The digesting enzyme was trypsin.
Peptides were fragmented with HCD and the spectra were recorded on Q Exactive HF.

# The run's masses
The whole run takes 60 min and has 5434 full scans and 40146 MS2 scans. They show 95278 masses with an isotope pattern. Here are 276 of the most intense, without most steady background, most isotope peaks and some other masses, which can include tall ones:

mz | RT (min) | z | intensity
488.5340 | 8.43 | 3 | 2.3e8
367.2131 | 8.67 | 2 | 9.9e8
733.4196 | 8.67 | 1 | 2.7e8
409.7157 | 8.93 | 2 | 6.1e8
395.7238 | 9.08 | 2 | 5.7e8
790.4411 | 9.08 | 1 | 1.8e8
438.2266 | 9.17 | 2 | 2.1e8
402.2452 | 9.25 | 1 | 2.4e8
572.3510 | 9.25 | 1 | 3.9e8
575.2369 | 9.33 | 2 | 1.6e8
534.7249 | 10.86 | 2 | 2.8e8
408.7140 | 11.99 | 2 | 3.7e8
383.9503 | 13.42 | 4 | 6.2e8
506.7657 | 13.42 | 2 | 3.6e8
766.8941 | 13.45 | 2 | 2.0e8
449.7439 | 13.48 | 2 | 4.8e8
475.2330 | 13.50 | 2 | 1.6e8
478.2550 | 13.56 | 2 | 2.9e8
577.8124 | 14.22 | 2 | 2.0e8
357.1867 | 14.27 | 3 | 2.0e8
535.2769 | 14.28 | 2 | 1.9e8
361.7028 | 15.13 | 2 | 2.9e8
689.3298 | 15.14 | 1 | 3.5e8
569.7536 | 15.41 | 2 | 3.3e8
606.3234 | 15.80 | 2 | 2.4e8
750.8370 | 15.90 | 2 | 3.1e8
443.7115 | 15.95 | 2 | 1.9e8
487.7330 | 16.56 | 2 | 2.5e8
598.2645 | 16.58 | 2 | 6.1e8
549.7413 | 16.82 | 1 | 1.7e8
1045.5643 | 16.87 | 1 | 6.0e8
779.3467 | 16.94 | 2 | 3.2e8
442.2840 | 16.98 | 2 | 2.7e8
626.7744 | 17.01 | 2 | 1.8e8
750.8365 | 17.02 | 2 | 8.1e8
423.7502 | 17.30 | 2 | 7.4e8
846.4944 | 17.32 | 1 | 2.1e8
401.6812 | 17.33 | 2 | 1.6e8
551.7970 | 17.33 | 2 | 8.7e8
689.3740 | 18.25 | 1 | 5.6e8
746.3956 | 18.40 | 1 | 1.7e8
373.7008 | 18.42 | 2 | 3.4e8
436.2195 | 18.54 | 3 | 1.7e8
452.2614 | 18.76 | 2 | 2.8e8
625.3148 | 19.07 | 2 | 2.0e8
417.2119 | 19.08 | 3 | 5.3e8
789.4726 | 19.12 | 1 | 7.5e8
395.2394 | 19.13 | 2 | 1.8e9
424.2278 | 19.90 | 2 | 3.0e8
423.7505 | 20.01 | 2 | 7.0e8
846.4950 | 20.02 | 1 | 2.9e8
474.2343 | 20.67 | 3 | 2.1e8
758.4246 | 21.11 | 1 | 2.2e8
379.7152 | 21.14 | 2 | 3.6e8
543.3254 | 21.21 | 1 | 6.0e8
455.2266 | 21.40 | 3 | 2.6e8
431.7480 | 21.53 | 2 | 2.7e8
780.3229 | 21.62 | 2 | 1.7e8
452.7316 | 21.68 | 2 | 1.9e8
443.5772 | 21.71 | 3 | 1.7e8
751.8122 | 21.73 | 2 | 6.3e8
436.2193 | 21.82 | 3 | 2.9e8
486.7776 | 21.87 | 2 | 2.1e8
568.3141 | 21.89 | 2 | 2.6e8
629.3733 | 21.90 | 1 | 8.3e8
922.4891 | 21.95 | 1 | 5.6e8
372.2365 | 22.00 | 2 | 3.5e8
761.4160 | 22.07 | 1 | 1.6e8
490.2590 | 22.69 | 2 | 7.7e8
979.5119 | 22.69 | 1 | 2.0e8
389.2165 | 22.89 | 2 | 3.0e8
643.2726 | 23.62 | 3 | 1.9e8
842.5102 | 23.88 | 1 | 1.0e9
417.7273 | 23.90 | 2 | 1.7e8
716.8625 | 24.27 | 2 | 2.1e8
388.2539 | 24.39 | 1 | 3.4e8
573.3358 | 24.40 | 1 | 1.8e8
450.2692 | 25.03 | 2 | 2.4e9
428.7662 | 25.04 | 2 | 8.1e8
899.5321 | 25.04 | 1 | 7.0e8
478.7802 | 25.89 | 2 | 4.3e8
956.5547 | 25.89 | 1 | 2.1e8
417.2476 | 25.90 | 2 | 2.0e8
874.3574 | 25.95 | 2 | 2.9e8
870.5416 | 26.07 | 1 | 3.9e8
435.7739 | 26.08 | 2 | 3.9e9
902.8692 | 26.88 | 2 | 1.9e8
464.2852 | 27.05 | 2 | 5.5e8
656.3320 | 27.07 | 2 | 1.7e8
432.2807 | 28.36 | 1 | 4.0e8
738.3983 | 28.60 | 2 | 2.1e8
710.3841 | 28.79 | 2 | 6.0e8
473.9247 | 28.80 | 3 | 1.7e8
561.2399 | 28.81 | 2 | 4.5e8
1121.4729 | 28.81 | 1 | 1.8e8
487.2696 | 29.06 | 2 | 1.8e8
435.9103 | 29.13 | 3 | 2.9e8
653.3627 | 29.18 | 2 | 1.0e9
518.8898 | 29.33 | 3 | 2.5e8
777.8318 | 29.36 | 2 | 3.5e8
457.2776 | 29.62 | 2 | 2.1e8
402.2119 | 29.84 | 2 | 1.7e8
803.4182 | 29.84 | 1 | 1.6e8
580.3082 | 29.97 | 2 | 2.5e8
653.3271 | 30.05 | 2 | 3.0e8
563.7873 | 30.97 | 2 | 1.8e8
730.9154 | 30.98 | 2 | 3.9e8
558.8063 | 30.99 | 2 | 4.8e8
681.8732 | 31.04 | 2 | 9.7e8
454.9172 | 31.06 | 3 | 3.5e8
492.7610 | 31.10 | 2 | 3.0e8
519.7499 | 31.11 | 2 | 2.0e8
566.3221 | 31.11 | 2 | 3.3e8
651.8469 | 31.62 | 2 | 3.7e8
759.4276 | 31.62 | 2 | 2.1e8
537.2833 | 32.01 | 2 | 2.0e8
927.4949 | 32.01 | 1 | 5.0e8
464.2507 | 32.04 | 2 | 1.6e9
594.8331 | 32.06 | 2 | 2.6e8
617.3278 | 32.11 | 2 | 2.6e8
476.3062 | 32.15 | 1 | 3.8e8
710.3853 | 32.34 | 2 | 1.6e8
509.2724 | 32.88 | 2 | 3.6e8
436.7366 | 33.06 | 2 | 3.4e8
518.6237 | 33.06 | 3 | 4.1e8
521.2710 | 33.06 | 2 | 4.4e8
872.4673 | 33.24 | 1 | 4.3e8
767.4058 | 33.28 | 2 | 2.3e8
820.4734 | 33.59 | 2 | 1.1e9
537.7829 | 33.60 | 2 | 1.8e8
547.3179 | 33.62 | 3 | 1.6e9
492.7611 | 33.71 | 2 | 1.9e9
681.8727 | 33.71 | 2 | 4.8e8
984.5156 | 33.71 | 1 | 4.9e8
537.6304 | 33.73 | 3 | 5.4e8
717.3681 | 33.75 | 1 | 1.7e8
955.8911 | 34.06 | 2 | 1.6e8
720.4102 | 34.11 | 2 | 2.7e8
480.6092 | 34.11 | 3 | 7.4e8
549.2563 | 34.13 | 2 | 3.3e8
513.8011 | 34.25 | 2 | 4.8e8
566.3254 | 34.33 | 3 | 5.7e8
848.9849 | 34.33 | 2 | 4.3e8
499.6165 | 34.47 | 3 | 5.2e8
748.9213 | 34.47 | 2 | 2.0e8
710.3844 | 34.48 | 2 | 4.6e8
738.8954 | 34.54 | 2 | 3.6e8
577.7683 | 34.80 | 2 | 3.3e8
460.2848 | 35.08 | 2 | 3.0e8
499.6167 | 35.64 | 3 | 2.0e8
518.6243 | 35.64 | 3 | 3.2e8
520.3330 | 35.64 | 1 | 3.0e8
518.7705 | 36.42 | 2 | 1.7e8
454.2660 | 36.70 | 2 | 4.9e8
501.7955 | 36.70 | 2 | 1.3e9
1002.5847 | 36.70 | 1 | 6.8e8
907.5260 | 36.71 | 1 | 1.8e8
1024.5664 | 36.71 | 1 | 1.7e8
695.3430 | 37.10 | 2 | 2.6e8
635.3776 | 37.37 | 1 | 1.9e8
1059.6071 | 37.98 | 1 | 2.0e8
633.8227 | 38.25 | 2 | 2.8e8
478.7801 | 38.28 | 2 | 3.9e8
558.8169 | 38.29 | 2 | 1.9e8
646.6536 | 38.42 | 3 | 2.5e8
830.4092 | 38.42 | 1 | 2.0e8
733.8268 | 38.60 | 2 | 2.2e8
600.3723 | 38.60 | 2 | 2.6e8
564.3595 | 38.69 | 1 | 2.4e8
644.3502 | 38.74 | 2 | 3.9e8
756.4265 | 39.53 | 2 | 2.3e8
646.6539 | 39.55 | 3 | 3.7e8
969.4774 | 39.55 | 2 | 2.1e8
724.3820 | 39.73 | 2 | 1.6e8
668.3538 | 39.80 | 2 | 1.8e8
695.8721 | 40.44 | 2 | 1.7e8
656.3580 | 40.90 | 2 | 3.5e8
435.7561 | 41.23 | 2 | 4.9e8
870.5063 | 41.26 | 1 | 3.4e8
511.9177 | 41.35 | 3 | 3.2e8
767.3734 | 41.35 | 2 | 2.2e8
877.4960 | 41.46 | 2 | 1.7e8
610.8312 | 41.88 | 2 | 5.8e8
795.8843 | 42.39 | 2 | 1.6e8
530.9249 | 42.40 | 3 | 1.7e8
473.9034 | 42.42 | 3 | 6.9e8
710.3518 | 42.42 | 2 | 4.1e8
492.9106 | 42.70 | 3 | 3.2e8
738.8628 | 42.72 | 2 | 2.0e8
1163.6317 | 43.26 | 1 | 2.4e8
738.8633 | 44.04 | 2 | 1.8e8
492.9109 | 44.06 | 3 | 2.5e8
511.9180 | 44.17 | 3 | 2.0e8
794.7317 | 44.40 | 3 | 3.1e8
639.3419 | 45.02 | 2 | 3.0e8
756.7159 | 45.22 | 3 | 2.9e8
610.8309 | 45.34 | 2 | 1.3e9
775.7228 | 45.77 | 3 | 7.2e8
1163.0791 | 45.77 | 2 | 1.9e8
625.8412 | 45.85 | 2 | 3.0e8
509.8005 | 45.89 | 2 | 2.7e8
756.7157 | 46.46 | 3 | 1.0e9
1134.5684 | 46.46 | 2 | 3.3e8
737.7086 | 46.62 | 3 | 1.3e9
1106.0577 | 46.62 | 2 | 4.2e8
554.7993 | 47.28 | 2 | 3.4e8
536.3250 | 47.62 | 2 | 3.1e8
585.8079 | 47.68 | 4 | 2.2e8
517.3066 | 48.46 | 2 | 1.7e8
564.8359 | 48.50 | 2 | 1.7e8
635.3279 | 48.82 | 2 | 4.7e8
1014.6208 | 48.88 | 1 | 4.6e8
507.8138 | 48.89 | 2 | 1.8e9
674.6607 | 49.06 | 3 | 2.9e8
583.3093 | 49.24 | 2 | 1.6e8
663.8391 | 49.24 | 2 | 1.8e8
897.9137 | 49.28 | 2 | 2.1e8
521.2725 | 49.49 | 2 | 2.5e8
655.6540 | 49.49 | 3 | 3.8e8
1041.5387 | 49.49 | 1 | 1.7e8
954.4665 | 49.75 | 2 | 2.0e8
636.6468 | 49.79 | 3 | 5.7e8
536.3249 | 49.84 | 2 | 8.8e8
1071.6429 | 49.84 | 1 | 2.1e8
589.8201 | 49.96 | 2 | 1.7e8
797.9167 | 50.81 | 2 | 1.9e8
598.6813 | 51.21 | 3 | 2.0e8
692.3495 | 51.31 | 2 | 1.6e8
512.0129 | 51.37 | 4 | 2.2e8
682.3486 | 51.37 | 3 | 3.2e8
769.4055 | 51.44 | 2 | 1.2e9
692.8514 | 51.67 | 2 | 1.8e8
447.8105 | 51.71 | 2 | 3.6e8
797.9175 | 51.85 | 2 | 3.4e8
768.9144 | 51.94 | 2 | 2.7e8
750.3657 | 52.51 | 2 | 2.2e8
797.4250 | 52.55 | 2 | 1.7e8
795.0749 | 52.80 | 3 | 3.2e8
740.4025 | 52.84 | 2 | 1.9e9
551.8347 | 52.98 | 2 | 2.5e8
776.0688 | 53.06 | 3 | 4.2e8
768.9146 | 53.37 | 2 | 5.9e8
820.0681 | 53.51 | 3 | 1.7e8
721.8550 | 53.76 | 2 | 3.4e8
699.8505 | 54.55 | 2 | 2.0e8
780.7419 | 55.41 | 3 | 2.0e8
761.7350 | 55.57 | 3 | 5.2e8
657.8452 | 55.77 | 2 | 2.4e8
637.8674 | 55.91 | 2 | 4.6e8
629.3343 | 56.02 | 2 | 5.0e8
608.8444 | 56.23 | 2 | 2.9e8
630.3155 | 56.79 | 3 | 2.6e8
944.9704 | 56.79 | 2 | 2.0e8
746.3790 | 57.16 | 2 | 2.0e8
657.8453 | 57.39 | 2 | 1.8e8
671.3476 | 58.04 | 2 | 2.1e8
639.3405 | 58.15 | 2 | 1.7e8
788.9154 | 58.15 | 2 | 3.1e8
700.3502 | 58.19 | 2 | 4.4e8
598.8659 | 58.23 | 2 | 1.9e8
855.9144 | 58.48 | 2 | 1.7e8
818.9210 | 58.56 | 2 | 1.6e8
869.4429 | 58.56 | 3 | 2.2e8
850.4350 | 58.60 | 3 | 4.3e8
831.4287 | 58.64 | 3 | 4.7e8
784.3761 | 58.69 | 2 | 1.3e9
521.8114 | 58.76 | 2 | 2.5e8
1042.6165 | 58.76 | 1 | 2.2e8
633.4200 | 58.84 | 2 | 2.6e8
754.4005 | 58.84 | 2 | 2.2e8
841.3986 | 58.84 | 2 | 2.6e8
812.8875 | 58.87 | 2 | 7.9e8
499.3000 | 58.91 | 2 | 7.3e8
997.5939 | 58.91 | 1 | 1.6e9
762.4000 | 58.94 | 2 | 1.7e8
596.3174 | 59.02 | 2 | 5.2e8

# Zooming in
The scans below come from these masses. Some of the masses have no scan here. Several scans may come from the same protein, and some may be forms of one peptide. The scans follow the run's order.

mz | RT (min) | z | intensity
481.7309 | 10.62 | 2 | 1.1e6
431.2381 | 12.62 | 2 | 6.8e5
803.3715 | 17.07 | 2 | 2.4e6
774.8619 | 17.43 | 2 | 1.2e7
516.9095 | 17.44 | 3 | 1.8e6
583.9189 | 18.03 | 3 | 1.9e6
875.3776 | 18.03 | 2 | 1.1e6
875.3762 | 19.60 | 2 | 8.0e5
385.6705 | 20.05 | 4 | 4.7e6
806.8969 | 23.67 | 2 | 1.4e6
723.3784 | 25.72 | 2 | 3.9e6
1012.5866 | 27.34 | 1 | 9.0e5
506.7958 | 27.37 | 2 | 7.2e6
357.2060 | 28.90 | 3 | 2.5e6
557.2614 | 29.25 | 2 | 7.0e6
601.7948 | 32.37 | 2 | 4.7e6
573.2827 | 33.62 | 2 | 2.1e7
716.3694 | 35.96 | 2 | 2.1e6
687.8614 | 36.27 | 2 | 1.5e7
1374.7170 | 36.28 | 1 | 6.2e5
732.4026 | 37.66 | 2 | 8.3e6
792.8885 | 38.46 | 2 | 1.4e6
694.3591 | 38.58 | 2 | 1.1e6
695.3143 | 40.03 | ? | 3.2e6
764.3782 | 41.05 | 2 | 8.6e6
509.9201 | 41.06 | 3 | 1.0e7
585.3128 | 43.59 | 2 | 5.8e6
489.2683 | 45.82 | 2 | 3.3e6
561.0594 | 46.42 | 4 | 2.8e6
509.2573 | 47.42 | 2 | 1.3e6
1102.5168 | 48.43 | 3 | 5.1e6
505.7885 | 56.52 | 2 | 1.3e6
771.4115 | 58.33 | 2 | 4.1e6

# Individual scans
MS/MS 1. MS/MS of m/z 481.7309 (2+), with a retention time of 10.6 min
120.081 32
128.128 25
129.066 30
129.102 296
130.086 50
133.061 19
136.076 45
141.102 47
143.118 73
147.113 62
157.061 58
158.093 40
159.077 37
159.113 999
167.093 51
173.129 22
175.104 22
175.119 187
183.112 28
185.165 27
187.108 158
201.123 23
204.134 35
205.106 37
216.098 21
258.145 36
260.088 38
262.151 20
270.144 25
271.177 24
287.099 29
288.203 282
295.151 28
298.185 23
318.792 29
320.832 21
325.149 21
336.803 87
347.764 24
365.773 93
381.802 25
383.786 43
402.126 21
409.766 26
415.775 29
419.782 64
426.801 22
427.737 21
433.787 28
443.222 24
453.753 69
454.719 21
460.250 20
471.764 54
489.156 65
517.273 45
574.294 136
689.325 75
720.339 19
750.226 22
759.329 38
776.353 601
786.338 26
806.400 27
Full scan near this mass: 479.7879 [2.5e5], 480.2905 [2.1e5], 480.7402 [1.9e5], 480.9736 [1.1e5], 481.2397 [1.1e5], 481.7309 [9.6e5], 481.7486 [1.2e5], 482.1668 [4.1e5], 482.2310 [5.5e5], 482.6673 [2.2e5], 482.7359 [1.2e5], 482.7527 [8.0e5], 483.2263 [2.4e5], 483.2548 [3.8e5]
Rank 1: SVSDND[Carbamidomethyl]IR
Chance of being right: 75%
Assigned peaks: y1 = 175.119, y2 = 288.203, y3 = 460.250, y4 = 574.294, y5 = 689.325, y6 = 776.353, b2 = 187.108, y1-NH3 = 158.093, y2-NH3 = 271.177, y3-NH3 = 443.222, y6-NH3 = 759.329, a2 = 159.113, internal ND[Carbamidomethyl] = 287.099, internal DND[Carbamidomethyl] = 402.126, internal SDND[Carbamidomethyl] = 489.156

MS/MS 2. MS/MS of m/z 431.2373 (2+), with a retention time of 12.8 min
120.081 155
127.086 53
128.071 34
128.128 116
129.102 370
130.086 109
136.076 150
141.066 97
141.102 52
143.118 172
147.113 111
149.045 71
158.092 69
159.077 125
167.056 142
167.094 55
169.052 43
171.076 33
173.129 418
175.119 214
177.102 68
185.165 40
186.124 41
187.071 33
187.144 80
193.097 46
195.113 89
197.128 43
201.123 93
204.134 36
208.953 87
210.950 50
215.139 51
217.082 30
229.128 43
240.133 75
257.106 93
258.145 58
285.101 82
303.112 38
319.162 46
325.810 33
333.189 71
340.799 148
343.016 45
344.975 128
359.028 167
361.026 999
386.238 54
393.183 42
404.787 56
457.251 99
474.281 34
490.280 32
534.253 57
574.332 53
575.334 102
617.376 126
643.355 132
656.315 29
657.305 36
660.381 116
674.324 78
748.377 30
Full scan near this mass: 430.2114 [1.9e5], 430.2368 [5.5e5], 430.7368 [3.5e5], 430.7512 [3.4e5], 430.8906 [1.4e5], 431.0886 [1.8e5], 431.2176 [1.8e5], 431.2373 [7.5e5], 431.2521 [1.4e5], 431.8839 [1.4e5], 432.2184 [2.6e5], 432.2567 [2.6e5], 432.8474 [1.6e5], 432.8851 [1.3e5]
Rank 1: ITITND[Carbamidomethyl]K
Chance of being right: 40%
Assigned peaks: y1 = 147.113, y2 = 319.162, y4 = 534.253, y6 = 748.377, b2 = 215.139, y1-H2O = 129.102, y1-NH3 = 130.086, b2-H2O = 197.128, a2 = 187.144

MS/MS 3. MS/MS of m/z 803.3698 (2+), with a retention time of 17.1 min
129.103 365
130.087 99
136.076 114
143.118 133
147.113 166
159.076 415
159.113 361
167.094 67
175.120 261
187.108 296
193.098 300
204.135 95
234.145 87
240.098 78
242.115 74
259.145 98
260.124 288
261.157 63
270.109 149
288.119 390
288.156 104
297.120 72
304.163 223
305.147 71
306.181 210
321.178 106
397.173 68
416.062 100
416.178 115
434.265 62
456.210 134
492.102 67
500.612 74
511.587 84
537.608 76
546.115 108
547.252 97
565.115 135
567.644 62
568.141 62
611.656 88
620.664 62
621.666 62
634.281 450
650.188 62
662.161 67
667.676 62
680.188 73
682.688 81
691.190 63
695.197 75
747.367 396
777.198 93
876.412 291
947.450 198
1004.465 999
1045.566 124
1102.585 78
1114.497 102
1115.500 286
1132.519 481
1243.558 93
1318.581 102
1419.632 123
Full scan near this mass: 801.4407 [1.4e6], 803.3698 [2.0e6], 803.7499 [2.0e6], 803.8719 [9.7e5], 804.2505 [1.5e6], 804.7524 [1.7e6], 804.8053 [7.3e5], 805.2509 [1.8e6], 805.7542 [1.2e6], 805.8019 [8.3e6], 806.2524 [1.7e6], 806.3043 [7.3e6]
Rank 1: SVTE[Carbamidomethyl]QGAELSNEER
Chance of being right: 90%
Assigned peaks: y1 = 175.120, y2 = 304.163, y4 = 547.252, y5 = 634.281, y6 = 747.367, y7 = 876.412, y8 = 947.450, y9 = 1004.465, y10 = 1132.519, y11 = 1318.581, y12 = 1419.632, b2 = 187.108, b3 = 288.156, y3-NH3 = 416.178, y10-H2O = 1114.497, y10-NH3 = 1115.500, b4-H2O = 456.210, a2 = 159.113, internal TE[Carbamidomethyl]-CO = 260.124, internal TE[Carbamidomethyl]-H2O = 270.109, internal TE[Carbamidomethyl] = 288.119

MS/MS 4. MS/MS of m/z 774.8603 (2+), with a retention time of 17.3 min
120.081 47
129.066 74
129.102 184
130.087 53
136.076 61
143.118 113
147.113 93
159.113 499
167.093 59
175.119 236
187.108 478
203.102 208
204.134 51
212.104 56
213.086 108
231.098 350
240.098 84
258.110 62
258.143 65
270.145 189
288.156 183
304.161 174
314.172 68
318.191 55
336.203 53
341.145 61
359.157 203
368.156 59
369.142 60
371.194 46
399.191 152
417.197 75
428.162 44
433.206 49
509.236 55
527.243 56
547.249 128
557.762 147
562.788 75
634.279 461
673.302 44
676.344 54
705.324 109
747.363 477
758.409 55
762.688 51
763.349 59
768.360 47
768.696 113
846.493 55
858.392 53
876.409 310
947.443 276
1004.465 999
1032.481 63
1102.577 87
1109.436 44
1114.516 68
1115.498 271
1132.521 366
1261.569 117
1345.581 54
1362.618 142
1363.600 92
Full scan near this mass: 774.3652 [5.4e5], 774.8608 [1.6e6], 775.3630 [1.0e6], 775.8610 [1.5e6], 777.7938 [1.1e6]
Against scan 3, the neutral mass is about 57.02 Da lighter. Shared peaks include that scan's y2, y4, y5, y6, y7, y8, y9 and y10. Moved by the same mass: that scan's y11 to 1261.569, y12 to 1362.618.
Rank 1: SVTEQGAELSNEER
Chance of being right: 99%
Assigned peaks: y1 = 175.119, y2 = 304.161, y3 = 433.206, y4 = 547.249, y5 = 634.279, y6 = 747.363, y7 = 876.409, y8 = 947.443, y9 = 1004.465, y10 = 1132.521, y11 = 1261.569, y12 = 1362.618, b2 = 187.108, b3 = 288.156, b4 = 417.197, y7-H2O = 858.392, y10-H2O = 1114.516, y10-NH3 = 1115.498, y10-H2O 2+ = 557.762, y12-NH3 = 1345.581, y12-NH3 2+ = 673.302, b3-H2O = 270.145, b4-H2O = 399.191, b5-H2O = 527.243, a2 = 159.113, internal GA = 129.066, internal TE-CO = 203.102, internal TE-H2O = 213.086, internal TE = 231.098, internal EQ-H2O = 240.098, internal EQ = 258.110, internal AEL = 314.172, internal TEQ-H2O = 341.145, internal TEQ = 359.157, internal GAEL = 371.194

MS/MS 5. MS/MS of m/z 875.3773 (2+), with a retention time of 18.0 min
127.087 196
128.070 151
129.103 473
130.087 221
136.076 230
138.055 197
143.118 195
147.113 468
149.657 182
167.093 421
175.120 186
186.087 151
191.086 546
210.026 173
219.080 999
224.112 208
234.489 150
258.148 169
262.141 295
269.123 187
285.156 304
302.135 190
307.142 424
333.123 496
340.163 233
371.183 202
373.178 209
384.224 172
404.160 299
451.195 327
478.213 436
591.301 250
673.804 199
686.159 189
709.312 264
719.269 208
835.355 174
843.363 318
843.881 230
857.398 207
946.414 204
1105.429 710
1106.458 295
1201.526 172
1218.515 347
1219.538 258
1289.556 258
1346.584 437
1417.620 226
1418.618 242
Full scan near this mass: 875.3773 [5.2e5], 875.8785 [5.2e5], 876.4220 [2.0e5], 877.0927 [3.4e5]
Rank 1: M[Oxidation]ANAGAIC[Carbamidomethyl]C[Carbamidomethyl]H[Carbamidomethyl]LSEDK
Chance of being right: 90%
Assigned peaks: y1 = 147.113, y2 = 262.141, y4 = 478.213, y5 = 591.301, y8 = 1105.429, y9 = 1218.515, y10 = 1289.556, y11 = 1346.584, y11 2+ = 673.804, y12 = 1417.620, y12 2+ = 709.312, b2 = 219.080, b3 = 333.123, b4 = 404.160, y1-H2O = 129.103, y1-NH3 = 130.087, y3-H2O = 373.178, b3-CH4SO = 269.123, b4-CH4SO = 340.163, a2 = 191.086, internal AN = 186.087, y12 isotope = 1418.618

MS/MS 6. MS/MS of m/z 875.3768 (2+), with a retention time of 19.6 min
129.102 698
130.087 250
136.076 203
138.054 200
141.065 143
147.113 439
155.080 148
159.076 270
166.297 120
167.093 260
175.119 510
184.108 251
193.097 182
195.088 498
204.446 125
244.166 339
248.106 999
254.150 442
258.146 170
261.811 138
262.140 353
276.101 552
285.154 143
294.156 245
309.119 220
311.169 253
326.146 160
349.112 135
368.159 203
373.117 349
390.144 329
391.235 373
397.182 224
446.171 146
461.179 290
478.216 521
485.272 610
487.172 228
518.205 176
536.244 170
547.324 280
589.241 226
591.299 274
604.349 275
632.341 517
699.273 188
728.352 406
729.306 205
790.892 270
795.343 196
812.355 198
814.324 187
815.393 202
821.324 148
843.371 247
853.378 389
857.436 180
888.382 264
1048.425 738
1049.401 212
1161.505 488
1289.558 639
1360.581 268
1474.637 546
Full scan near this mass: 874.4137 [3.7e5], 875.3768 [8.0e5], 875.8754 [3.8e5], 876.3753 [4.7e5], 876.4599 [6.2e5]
The same precursor as scan 5, but 2 min later. A modification may sit on another residue here, which would move the fragments between the two sites. Shared peaks include that scan's y1, y2, y4 and y5.
Rank 1: [Carbamidomethyl]-M[Oxidation]ANAGAIC[Carbamidomethyl]C[Carbamidomethyl]HLSEDK
Chance of being right: 70%
Assigned peaks: y1 = 147.113, y2 = 262.140, y4 = 478.216, y5 = 591.299, y6 = 728.352, y7 = 888.382, y8 = 1048.425, y9 = 1161.505, y11 = 1289.558, y12 = 1360.581, y13 = 1474.637, b2 = 276.101, b3 = 390.144, b4 = 461.179, b5 = 518.205, b6 = 589.241, y1-H2O = 129.102, y1-NH3 = 130.087, y13-NH3 2+ = 729.306, b3-CH4SO = 326.146, b3-NH3 = 373.117, b4-CH4SO = 397.182, a2 = 248.106, precursor-CH4SO 2+ = 843.371

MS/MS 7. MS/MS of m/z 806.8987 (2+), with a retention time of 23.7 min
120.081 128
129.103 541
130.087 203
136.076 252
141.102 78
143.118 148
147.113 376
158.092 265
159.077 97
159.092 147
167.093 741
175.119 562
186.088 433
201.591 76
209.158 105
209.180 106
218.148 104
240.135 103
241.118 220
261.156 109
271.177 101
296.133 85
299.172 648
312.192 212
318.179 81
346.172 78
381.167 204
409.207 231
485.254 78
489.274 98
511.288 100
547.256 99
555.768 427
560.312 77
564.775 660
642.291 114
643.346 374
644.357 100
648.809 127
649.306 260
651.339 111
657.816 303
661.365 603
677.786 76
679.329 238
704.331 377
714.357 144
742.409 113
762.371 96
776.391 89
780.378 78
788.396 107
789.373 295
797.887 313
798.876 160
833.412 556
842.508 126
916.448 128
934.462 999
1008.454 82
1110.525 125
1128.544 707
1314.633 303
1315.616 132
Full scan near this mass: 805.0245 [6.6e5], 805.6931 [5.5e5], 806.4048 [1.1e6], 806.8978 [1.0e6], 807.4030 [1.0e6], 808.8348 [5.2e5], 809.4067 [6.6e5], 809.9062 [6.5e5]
Rank 1: NALWH[Carbamidomethyl]TGDTASQVR
Chance of being right: 90%
Assigned peaks: y1 = 175.119, y4 = 489.274, y5 = 560.312, y6 = 661.365, y7 = 776.391, y8 = 833.412, y9 = 934.462, y10 = 1128.544, y10 2+ = 564.775, y11 = 1314.633, y11 2+ = 657.816, y12 2+ = 714.357, b2 = 186.088, b3 = 299.172, b4 = 485.254, b5 = 679.329, b6 = 780.378, y9-H2O = 916.448, y10-H2O = 1110.525, y10-H2O 2+ = 555.768, y11-H2O 2+ = 648.809, y11-NH3 2+ = 649.306, b6-H2O = 762.371, a2 = 158.092, a3 = 271.177, a5 = 651.339, precursor-H2O 2+ = 797.887, internal TG = 159.077, internal WH[Carbamidomethyl] = 381.167, imm(W) = 159.092

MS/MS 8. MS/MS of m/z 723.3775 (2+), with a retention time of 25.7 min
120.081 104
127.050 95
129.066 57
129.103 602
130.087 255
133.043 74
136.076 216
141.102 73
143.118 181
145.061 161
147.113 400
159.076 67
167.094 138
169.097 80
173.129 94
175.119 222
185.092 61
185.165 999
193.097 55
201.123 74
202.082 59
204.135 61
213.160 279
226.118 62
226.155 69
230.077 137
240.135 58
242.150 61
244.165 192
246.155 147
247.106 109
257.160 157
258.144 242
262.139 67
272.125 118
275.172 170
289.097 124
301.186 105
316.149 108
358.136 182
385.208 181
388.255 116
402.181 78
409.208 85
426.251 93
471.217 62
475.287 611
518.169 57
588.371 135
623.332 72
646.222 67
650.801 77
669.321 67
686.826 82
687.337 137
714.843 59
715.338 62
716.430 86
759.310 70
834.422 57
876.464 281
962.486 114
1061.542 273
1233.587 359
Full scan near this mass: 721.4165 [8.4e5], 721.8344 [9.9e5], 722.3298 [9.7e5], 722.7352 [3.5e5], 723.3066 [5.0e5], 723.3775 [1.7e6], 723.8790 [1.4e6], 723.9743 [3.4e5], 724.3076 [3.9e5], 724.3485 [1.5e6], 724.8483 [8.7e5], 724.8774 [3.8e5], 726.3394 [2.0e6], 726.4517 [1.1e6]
Rank 1: LVD[Carbamidomethyl]GQC[Carbamidomethyl]QISLQK
Chance of being right: 75%
Assigned peaks: y1 = 147.113, y2 = 275.172, y3 = 388.255, y4 = 475.287, y5 = 588.371, y6 = 716.430, y7 = 876.464, y9 = 1061.542, y10 = 1233.587, b2 = 213.160, b3 = 385.208, y1-H2O = 129.103, y1-NH3 = 130.087, y2-H2O = 257.160, y2-NH3 = 258.144, a2 = 185.165, internal IS-CO = 173.129, internal IS = 201.123, internal D[Carbamidomethyl]G-CO = 202.082, internal D[Carbamidomethyl]G = 230.077, internal QI = 242.150, internal VD[Carbamidomethyl] = 272.125, internal QC[Carbamidomethyl] = 289.097, internal D[Carbamidomethyl]GQ = 358.136, internal C[Carbamidomethyl]QI = 402.181, internal D[Carbamidomethyl]GQC[Carbamidomethyl] = 518.169, imm(C(cam)) = 133.043

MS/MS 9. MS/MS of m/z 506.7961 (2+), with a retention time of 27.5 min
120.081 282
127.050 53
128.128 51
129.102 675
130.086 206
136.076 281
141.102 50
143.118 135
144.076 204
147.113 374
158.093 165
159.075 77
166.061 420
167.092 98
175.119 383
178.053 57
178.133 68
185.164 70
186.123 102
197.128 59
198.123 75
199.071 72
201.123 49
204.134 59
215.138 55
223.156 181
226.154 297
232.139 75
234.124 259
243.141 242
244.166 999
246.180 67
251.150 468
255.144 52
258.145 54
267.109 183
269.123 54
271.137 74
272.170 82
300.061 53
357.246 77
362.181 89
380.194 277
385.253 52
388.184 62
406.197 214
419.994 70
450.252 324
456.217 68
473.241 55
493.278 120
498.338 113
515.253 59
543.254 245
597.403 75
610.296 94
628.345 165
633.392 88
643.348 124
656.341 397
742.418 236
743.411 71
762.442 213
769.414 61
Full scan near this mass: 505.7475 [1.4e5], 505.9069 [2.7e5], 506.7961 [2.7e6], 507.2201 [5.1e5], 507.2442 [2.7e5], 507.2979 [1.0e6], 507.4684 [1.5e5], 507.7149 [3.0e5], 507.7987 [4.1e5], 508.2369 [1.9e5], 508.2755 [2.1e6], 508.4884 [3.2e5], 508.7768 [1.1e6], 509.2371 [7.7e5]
Rank 1: IHELYLPK
Chance of being right: 99%
Assigned peaks: y1 = 147.113, y2 = 244.166, y3 = 357.246, y5 = 633.392, y6 = 762.442, y7 2+ = 450.252, b2 = 251.150, b3 = 380.194, b4 = 493.278, b5 = 656.341, y1-H2O = 129.102, y1-NH3 = 130.086, y2-H2O = 226.154, b3-H2O = 362.181, a2 = 223.156, a5 = 628.345, internal ELY-H2O = 388.184, internal ELY = 406.197, internal HELY = 543.254, imm(Y) = 136.076

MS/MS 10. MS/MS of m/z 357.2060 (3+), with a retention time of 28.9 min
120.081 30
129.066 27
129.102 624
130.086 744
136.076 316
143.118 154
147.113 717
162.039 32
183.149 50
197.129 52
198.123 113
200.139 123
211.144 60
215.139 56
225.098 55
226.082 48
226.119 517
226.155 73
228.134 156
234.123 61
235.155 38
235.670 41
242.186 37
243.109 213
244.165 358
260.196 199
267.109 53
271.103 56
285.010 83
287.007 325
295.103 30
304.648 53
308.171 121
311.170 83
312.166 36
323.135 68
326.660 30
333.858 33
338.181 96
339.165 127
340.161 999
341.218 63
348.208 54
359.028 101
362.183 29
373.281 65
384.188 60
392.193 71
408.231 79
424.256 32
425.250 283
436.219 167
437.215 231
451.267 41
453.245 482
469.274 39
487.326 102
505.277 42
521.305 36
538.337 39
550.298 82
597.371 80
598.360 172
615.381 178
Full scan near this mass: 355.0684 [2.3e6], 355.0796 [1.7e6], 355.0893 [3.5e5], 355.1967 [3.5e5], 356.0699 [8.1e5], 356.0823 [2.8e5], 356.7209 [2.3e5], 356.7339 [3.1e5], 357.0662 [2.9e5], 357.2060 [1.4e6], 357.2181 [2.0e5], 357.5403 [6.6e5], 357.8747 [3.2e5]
Rank 1: [Carbamidomethyl]-IHELYLPK
Chance of being right: 40%
Next best: IH[Carbamidomethyl]ELYLPK 20%
The doubt is over which residue is modified.
Assigned peaks (best match): y1 = 147.113, y2 = 244.165, b2 = 308.171, b3 = 437.215, b4 = 550.298, y1-H2O = 129.102, y1-NH3 = 130.086, y2-H2O = 226.155, b7-H2O 2+ = 453.245, a1 = 143.118, imm(Y) = 136.076

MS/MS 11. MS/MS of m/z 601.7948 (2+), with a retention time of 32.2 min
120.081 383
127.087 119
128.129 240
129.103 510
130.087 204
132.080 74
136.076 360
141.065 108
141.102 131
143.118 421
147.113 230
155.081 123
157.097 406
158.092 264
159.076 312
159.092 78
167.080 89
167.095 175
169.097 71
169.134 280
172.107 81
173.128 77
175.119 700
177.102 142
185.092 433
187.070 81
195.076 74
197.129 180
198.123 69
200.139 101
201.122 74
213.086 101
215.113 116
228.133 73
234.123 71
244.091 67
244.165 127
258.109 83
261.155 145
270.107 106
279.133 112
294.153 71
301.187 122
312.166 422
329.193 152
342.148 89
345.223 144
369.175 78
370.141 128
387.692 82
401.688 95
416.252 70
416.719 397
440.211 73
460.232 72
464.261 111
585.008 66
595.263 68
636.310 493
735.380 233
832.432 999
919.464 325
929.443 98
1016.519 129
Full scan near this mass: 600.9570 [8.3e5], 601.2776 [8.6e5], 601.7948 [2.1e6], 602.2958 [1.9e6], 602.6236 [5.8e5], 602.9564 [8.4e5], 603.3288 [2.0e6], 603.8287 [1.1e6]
Rank 1: DAPSPVD[Carbamidomethyl]AAFR
Chance of being right: 90%
Assigned peaks: y1 = 175.119, y4 = 464.261, y5 = 636.310, y6 = 735.380, y7 = 832.432, y7 2+ = 416.719, y8 = 919.464, y8 2+ = 460.232, y9 = 1016.519, b2 = 187.070, y1-NH3 = 158.092, a2 = 159.076, internal PVD[Carbamidomethyl] = 369.175, internal PVD[Carbamidomethyl]A = 440.211, imm(F) = 120.081

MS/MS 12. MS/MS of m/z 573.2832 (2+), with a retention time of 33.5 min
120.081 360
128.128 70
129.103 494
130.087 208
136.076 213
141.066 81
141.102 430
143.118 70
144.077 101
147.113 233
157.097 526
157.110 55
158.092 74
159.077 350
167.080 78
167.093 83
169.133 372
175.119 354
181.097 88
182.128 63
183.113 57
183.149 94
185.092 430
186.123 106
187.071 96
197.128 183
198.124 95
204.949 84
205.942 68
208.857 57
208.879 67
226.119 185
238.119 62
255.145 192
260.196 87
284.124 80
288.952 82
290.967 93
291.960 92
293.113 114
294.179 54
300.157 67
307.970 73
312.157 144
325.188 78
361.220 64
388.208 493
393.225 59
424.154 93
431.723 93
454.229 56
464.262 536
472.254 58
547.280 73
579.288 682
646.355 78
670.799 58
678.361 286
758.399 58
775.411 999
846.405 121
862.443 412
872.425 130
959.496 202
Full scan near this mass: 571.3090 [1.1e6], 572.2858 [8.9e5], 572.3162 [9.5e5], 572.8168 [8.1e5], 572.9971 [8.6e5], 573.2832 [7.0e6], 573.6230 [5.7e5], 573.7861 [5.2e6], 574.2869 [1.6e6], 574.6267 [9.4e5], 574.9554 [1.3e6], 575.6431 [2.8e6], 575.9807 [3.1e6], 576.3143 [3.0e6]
Compared with scan 11, this peptide measures about 57.02 Da lighter. Recurring here: scan 11's b2, y1 and y4. Shifted by that mass, divided by the ion's charge: that scan's y5 to 579.288, y6 to 678.361, y7 to 775.411, y7 2+ to 388.208, y8 to 862.443.
Rank 1: DAPSPVDAAFR
Chance of being right: 99%
Assigned peaks: y1 = 175.119, y3 = 393.225, y4 = 464.262, y5 = 579.288, y6 = 678.361, y7 = 775.411, y7 2+ = 388.208, y8 = 862.443, y8 2+ = 431.723, y9 = 959.496, b2 = 187.071, b3 = 284.124, y1-NH3 = 158.092, a2 = 159.077, internal PS-CO = 157.097, internal PS-H2O = 167.080, internal PV-CO = 169.133, internal PS = 185.092, internal PV = 197.128, internal PVD = 312.157, internal PVDAA = 454.229, imm(F) = 120.081

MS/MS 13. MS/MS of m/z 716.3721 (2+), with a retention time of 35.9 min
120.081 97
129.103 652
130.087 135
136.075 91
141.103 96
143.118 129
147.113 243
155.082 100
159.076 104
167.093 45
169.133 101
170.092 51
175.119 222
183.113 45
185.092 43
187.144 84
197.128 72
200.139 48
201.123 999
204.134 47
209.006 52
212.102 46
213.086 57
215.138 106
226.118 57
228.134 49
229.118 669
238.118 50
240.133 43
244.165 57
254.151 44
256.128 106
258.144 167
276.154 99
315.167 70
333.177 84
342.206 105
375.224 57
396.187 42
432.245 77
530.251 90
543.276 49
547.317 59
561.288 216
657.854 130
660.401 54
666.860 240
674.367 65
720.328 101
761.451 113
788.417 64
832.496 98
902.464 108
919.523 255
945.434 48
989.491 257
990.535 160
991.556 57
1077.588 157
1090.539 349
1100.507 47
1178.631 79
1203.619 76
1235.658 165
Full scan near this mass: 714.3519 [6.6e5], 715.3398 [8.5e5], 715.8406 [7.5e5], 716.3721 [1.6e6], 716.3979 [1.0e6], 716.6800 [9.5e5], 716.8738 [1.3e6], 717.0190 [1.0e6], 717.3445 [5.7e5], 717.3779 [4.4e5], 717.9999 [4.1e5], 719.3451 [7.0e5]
Rank 1: DILTSNNIEVE[Carbamidomethyl]K
Chance of being right: 40%
Next best: DILTSNNIE[Carbamidomethyl]VEK 35%
The doubt is over which residue is modified.
Assigned peaks (best match): y1 = 147.113, y2 = 333.177, y3 = 432.245, y4 = 561.288, y5 = 674.367, y6 = 788.417, y7 = 902.464, y8 = 989.491, y9 = 1090.539, y10 = 1203.619, b2 = 229.118, b3 = 342.206, y1-H2O = 129.103, y1-NH3 = 130.087, y2-H2O = 315.167, y4-H2O = 543.276, a2 = 201.123, internal LT-CO = 187.144, internal LT-H2O = 197.128, internal NI-CO = 200.139, internal LT = 215.138, internal NI = 228.134

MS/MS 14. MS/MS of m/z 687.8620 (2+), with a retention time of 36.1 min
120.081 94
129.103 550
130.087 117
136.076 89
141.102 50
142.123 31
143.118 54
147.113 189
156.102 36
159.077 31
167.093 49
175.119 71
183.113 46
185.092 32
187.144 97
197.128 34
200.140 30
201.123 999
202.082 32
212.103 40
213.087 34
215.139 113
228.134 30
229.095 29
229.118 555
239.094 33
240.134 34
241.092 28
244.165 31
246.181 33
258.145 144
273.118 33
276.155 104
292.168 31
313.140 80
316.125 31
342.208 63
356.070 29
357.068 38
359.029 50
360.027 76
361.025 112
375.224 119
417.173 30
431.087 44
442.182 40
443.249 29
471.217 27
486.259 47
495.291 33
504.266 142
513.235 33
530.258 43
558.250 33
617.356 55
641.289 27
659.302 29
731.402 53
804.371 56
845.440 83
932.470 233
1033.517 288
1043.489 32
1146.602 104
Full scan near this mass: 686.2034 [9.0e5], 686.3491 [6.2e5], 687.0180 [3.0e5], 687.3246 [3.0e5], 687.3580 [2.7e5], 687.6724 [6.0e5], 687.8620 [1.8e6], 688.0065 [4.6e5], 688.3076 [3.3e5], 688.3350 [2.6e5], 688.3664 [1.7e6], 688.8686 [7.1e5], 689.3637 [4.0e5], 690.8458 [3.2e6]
Rank 1: DILTSNNIEVEK
Chance of being right: 99%
Assigned peaks: y1 = 147.113, y2 = 276.155, y3 = 375.224, y4 = 504.266, y5 = 617.356, y6 = 731.402, y7 = 845.440, y8 = 932.470, y9 = 1033.517, y10 = 1146.602, b2 = 229.118, b4 = 443.249, y1-H2O = 129.103, y1-NH3 = 130.087, y2-H2O = 258.145, y4-H2O = 486.259, a2 = 201.123, internal LT-CO = 187.144, internal LT-H2O = 197.128, internal NI-CO = 200.140, internal SN = 202.082, internal LT = 215.139, internal NI = 228.134, internal NN = 229.095, internal SNN = 316.125, internal TSNN = 417.173, internal NNIE = 471.217

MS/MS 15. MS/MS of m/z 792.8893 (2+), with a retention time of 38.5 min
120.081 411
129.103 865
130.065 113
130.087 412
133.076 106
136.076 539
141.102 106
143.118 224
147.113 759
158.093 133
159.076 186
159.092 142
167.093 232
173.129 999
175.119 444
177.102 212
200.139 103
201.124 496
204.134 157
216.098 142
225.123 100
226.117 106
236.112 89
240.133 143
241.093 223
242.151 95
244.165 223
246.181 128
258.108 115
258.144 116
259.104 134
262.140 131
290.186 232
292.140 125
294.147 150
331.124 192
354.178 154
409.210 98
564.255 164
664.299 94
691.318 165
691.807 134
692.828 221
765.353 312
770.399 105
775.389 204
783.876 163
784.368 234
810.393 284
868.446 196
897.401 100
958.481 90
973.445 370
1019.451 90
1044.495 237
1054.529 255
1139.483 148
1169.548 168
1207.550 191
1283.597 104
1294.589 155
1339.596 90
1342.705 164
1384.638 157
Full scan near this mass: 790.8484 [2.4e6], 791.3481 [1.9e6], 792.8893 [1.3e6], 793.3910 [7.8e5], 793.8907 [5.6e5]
Rank 1: SLTNDWEDH[Carbamidomethyl]LAVK
Chance of being right: 35%
Next best: SLTNDWED[Carbamidomethyl]HLAVK 20%; SLTNDWE[Carbamidomethyl]DHLAVK 15%
The doubt is over which residue is modified.
Assigned peaks (best match): y1 = 147.113, y2 = 246.181, y7 = 868.446, y8 = 1054.529, y9 = 1169.548, y10 = 1283.597, y11 = 1384.638, y11 2+ = 692.828, b2 = 201.124, b11 = 1339.596, y1-H2O = 129.103, y1-NH3 = 130.087, a2 = 173.129, precursor-H2O 2+ = 783.876, precursor-NH3 2+ = 784.368, internal TND = 331.124, imm(W) = 159.092

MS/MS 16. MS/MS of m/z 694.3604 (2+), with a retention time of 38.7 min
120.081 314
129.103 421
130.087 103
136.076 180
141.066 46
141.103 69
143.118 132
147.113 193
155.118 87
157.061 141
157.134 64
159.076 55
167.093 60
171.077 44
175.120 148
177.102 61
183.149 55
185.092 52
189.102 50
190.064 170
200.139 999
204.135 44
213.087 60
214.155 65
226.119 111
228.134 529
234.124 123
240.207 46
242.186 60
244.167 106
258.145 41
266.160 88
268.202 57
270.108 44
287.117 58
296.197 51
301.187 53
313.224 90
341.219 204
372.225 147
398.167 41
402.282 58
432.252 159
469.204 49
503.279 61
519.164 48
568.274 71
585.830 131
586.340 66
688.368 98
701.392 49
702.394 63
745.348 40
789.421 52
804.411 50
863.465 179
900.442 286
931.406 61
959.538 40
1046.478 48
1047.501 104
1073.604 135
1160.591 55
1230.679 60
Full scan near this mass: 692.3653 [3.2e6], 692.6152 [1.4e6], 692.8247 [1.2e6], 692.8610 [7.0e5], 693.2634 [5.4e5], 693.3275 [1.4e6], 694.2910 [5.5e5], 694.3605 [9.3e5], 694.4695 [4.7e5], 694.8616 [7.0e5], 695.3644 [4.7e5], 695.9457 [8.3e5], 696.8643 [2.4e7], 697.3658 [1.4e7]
Rank 1: [Carbamidomethyl]-AVLFPDGQAVGEK
Chance of being right: 40%
Assigned peaks: y1 = 147.113, y4 = 432.252, y5 = 503.279, y7 = 688.368, y9 = 900.442, y10 = 1047.501, y11 = 1160.591, b2 = 228.134, b3 = 341.219, y1-H2O = 129.103, y1-NH3 = 130.087, y2-H2O = 258.145, a2 = 200.139, a3 = 313.224, internal PD-CO = 185.092, internal PD = 213.087, internal PDG = 270.108, internal PDGQ = 398.167, internal PDGQA = 469.204, internal PDGQAV = 568.274, imm(F) = 120.081

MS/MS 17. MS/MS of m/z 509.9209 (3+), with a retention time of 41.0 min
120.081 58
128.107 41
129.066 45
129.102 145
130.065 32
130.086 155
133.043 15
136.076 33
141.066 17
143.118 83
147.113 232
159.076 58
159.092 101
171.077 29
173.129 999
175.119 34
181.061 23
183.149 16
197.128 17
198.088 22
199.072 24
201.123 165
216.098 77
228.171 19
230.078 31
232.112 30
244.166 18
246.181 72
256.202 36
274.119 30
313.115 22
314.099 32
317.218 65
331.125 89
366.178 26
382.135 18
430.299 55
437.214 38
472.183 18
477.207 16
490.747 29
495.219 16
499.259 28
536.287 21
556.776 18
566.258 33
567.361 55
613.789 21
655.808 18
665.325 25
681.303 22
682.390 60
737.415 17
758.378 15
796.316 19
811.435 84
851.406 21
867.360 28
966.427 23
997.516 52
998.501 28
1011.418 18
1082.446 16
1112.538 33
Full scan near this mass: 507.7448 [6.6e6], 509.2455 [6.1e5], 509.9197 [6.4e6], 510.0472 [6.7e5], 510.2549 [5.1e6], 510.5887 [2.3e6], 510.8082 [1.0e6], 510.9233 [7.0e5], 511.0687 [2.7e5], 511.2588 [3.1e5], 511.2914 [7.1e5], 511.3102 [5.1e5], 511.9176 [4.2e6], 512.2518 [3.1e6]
Rank 1: SLTNDWEDHLAVK
Chance of being right: 99%
Assigned peaks: y1 = 147.113, y2 = 246.181, y3 = 317.218, y4 = 430.299, y5 = 567.361, y6 = 682.390, y7 = 811.435, y8 = 997.516, y8 2+ = 499.259, y9 = 1112.538, y9 2+ = 556.776, y10 2+ = 613.789, b2 = 201.123, y1-H2O = 129.102, y1-NH3 = 130.086, y2-H2O = 228.171, y8-NH3 2+ = 490.747, y11-NH3 2+ = 655.808, a2 = 173.129, internal TN-H2O = 198.088, internal TN = 216.098, internal ND = 230.078, internal TND-H2O = 313.115, internal TND = 331.125, internal DHL = 366.178, internal EDH = 382.135, internal DHLA = 437.214, internal EDHL = 495.219, imm(W) = 159.092

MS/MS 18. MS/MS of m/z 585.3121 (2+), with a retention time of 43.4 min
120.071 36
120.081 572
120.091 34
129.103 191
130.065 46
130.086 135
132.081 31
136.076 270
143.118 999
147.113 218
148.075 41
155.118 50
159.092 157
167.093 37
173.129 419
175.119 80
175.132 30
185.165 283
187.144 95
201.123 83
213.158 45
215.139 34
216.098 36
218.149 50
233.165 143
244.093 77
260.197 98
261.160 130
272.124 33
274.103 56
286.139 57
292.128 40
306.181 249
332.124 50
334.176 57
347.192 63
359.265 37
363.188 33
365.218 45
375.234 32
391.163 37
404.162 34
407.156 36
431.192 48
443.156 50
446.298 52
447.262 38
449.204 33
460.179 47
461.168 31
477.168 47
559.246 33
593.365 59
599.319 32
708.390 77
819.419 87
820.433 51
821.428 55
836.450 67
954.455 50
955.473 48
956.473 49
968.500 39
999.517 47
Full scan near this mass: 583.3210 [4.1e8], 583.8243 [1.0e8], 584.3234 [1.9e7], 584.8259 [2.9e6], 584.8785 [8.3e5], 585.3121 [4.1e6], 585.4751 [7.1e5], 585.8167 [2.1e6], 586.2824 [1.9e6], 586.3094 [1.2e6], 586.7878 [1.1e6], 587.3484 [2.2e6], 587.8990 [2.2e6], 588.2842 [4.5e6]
Rank 1: [Carbamidomethyl]-LYQDFSVLK
Chance of being right: 85%
Assigned peaks: y1 = 147.113, y2 = 260.197, y3 = 359.265, y4 = 446.298, y5 = 593.365, y6 = 708.390, y7 = 836.450, y8 = 999.517, b2 = 334.176, y1-H2O = 129.103, y1-NH3 = 130.086, y4-NH3 2+ = 215.139, y7-NH3 = 819.419, b4-H2O = 559.246, a1 = 143.118, a2 = 306.181, internal VL-CO = 185.165, internal VL = 213.158, internal QD-CO = 216.098, internal QD = 244.093, internal YQ = 292.128, internal QDF = 391.163, internal YQD = 407.156, internal FSVL = 447.262, internal DFSV = 449.204, imm(F) = 120.081, imm(Y) = 136.076

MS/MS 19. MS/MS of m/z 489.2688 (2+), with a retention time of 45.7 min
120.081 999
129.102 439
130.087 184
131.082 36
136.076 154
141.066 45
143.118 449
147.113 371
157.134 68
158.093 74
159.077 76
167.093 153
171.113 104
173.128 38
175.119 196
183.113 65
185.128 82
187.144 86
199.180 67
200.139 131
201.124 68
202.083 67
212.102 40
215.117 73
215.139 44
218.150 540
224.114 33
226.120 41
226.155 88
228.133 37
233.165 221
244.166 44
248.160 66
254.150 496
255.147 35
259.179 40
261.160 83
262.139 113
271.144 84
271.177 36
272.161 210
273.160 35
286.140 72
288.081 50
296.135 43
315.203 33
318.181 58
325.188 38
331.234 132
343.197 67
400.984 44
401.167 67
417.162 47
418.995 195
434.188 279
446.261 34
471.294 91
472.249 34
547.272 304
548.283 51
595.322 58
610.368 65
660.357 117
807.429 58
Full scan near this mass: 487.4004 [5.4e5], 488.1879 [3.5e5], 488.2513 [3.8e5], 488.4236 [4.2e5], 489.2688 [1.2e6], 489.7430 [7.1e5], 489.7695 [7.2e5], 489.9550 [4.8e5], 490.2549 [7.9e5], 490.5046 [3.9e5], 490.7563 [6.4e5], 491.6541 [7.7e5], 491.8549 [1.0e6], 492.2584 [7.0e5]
Rank 1: GLFIID[Carbamidomethyl]DK
Chance of being right: 70%
Assigned peaks: y1 = 147.113, y2 = 262.139, y3 = 434.188, y4 = 547.272, y5 = 660.357, y6 = 807.429, b2 = 171.113, b3 = 318.181, y1-H2O = 129.102, y1-NH3 = 130.087, y3-NH3 = 417.162, a2 = 143.118, internal ID[Carbamidomethyl]D = 401.167, imm(F) = 120.081

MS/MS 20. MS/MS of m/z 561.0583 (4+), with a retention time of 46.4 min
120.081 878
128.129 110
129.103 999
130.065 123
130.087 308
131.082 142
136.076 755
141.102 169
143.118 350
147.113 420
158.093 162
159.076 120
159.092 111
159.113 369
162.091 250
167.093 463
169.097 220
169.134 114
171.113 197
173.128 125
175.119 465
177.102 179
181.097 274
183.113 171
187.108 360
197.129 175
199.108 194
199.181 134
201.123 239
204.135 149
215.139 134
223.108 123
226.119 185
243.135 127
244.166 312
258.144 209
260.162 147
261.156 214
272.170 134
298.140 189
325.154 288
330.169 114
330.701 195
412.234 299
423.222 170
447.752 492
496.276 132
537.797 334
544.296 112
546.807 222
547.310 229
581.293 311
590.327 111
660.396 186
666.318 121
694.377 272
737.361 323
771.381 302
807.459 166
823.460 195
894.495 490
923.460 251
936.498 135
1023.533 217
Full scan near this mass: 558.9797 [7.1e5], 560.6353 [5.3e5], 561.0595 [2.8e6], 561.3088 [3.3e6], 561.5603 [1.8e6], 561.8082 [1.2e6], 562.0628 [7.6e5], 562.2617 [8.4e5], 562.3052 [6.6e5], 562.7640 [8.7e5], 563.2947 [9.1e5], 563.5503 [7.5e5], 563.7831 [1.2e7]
Rank 1: RH[Carbamidomethyl]PVLYAPTILSVANQYNK
Chance of being right: 45%
Next best: [Carbamidomethyl]-RHPVLYAPTILSVANQYNK 25%
The doubt is over which residue is modified.
Assigned peaks (best match): y1 = 147.113, y2 = 261.156, y2 2+ = 131.082, y5 = 666.318, y6 = 737.361, y8 = 923.460, b4 = 547.310, b5 = 660.396, b5 2+ = 330.701, b6 = 823.460, b6 2+ = 412.234, b7 = 894.495, b7 2+ = 447.752, b8 2+ = 496.276, b9 2+ = 546.807, y1-H2O = 129.103, y1-NH3 = 130.087, y5-NH3 2+ = 325.154, b2-H2O 2+ = 167.093, b9-H2O 2+ = 537.797, internal SVA = 258.144, imm(Y) = 136.076

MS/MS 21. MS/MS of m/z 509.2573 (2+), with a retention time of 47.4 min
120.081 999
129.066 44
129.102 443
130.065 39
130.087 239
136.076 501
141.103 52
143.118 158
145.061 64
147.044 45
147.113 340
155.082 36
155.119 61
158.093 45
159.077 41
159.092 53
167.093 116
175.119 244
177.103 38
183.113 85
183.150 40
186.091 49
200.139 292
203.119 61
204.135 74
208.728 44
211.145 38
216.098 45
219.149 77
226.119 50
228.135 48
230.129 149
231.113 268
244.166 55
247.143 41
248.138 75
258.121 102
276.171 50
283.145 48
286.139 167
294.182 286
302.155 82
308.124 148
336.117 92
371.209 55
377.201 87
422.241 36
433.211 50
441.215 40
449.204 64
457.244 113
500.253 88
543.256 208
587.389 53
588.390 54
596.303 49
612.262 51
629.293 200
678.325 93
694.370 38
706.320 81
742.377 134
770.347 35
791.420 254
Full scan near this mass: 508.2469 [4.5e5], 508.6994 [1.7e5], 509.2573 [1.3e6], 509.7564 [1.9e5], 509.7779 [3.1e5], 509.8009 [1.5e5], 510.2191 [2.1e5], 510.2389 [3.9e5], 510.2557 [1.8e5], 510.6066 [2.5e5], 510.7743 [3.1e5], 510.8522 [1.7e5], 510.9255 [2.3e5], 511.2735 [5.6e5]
Rank 1: QFLD[Carbamidomethyl]YFK
Chance of being right: 90%
Assigned peaks: y1 = 147.113, y2 = 294.182, y3 = 457.244, y4 = 629.293, y5 = 742.377, y1-H2O = 129.102, y1-NH3 = 130.087, y2-H2O = 276.171, y4-NH3 = 612.262, b2-H2O = 258.121, b3-H2O = 371.209, b4-H2O = 543.256, b5-H2O = 706.320, a2 = 248.138, precursor-H2O 2+ = 500.253, internal LD[Carbamidomethyl] = 286.139, internal D[Carbamidomethyl]Y-CO = 308.124, internal D[Carbamidomethyl]Y = 336.117, internal FLD[Carbamidomethyl] = 433.211, internal LD[Carbamidomethyl]Y = 449.204, imm(F) = 120.081, imm(Y) = 136.076

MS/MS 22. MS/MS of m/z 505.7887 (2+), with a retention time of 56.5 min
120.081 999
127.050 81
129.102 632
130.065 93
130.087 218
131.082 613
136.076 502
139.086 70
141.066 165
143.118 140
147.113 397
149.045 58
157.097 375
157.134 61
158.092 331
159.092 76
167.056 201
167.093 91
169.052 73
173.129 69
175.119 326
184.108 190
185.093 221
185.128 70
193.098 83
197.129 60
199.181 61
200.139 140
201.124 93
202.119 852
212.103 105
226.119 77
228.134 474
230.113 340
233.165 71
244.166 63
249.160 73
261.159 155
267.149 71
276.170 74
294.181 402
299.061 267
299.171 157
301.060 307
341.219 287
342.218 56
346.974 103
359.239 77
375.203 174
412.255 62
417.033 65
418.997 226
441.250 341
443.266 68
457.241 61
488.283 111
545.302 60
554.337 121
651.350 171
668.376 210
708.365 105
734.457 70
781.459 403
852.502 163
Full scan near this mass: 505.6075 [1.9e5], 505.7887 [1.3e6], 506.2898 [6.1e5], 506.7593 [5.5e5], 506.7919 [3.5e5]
Rank 1: [Carbamidomethyl]-TALNLFFK
Chance of being right: 85%
Assigned peaks: y1 = 147.113, y2 = 294.181, y3 = 441.250, y4 = 554.337, y5 = 668.376, y6 = 781.459, y7 = 852.502, b2 = 230.113, b4 = 457.241, y1-H2O = 129.102, y1-NH3 = 130.087, y2-H2O = 276.170, y5-NH3 = 651.350, b2-H2O = 212.103, a1 = 131.082, a2 = 202.119, internal AL-CO = 157.134, internal AL = 185.128, internal LN-CO = 200.139, internal LN = 228.134, internal LF-CO = 233.165, internal LF = 261.159, internal ALN = 299.171, internal LNL = 341.219, internal NLF = 375.203, internal ALNL = 412.255, internal LNLF = 488.283, imm(F) = 120.081

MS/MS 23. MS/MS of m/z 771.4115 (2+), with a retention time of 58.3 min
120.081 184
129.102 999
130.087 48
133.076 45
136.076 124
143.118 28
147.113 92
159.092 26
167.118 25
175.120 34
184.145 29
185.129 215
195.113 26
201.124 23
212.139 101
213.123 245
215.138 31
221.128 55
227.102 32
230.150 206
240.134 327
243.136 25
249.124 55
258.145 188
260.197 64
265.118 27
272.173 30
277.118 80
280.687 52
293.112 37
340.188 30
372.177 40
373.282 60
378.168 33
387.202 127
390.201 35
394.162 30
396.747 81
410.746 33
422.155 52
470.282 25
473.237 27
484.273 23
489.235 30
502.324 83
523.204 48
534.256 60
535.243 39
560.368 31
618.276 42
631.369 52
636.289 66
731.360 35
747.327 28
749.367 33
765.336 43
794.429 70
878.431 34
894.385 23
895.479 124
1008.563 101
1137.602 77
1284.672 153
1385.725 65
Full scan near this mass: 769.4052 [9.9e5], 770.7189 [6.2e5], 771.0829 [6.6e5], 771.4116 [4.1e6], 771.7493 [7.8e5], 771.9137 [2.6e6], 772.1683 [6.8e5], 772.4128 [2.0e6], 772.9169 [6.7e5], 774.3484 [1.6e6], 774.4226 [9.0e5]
Rank 1: [Carbamidomethyl]-VTFELTYEELLK
Chance of being right: 85%
Assigned peaks: y1 = 147.113, y2 = 260.197, y3 = 373.282, y4 = 502.324, y5 = 631.369, y6 = 794.429, y7 = 895.479, y8 = 1008.563, y9 = 1137.602, y10 = 1284.672, y11 = 1385.725, b2 = 258.145, b4 = 534.256, y1-NH3 = 130.087, b2-H2O = 240.134, b3-H2O = 387.202, a1 = 129.102, a2 = 230.150, internal LT = 215.138, internal TF-CO = 221.128, internal EL = 243.136, internal TF = 249.124, internal TY = 265.118, internal FE = 277.118, internal YE = 293.112, internal EEL = 372.177, internal TFE = 378.168, internal FEL = 390.201, internal TYE = 394.162, internal YEE = 422.155, internal TYEE = 523.204, internal YEEL = 535.243, imm(F) = 120.081, imm(Y) = 136.076

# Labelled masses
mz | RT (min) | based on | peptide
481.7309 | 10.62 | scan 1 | SVSDND[Carbamidomethyl]IR (uncertain)
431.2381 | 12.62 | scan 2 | ITITND[Carbamidomethyl]K (only a guess)
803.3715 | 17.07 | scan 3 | SVTE[Carbamidomethyl]QGAELSNEER
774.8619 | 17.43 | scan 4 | SVTEQGAELSNEER
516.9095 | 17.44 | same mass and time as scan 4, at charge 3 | SVTEQGAELSNEER
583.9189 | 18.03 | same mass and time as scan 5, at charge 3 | M[Oxidation]ANAGAIC[Carbamidomethyl]C[Carbamidomethyl]H[Carbamidomethyl]LSEDK
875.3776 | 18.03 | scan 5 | M[Oxidation]ANAGAIC[Carbamidomethyl]C[Carbamidomethyl]H[Carbamidomethyl]LSEDK
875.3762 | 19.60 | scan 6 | [Carbamidomethyl]-M[Oxidation]ANAGAIC[Carbamidomethyl]C[Carbamidomethyl]HLSEDK (uncertain)
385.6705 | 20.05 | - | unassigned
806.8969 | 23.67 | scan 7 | NALWH[Carbamidomethyl]TGDTASQVR
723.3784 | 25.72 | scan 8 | LVD[Carbamidomethyl]GQC[Carbamidomethyl]QISLQK (uncertain)
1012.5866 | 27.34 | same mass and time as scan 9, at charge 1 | IHELYLPK
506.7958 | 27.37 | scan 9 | IHELYLPK
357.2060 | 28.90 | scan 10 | [Carbamidomethyl]-IHELYLPK (only a guess)
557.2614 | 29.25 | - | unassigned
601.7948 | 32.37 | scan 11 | DAPSPVD[Carbamidomethyl]AAFR
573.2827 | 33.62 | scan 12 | DAPSPVDAAFR
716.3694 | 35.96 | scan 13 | DILTSNNIEVE[Carbamidomethyl]K (only a guess)
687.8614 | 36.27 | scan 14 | DILTSNNIEVEK
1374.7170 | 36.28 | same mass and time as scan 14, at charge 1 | DILTSNNIEVEK
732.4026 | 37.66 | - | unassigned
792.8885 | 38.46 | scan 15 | SLTNDWEDH[Carbamidomethyl]LAVK (only a guess)
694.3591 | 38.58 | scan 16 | [Carbamidomethyl]-AVLFPDGQAVGEK (only a guess)
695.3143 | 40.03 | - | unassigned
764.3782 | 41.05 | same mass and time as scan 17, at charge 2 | SLTNDWEDHLAVK
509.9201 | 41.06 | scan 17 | SLTNDWEDHLAVK
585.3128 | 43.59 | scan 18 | [Carbamidomethyl]-LYQDFSVLK
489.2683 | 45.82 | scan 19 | GLFIID[Carbamidomethyl]DK (uncertain)
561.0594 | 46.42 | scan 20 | RH[Carbamidomethyl]PVLYAPTILSVANQYNK (only a guess)
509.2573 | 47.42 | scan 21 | QFLD[Carbamidomethyl]YFK
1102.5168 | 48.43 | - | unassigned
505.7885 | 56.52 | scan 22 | [Carbamidomethyl]-TALNLFFK
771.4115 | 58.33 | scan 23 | [Carbamidomethyl]-VTFELTYEELLK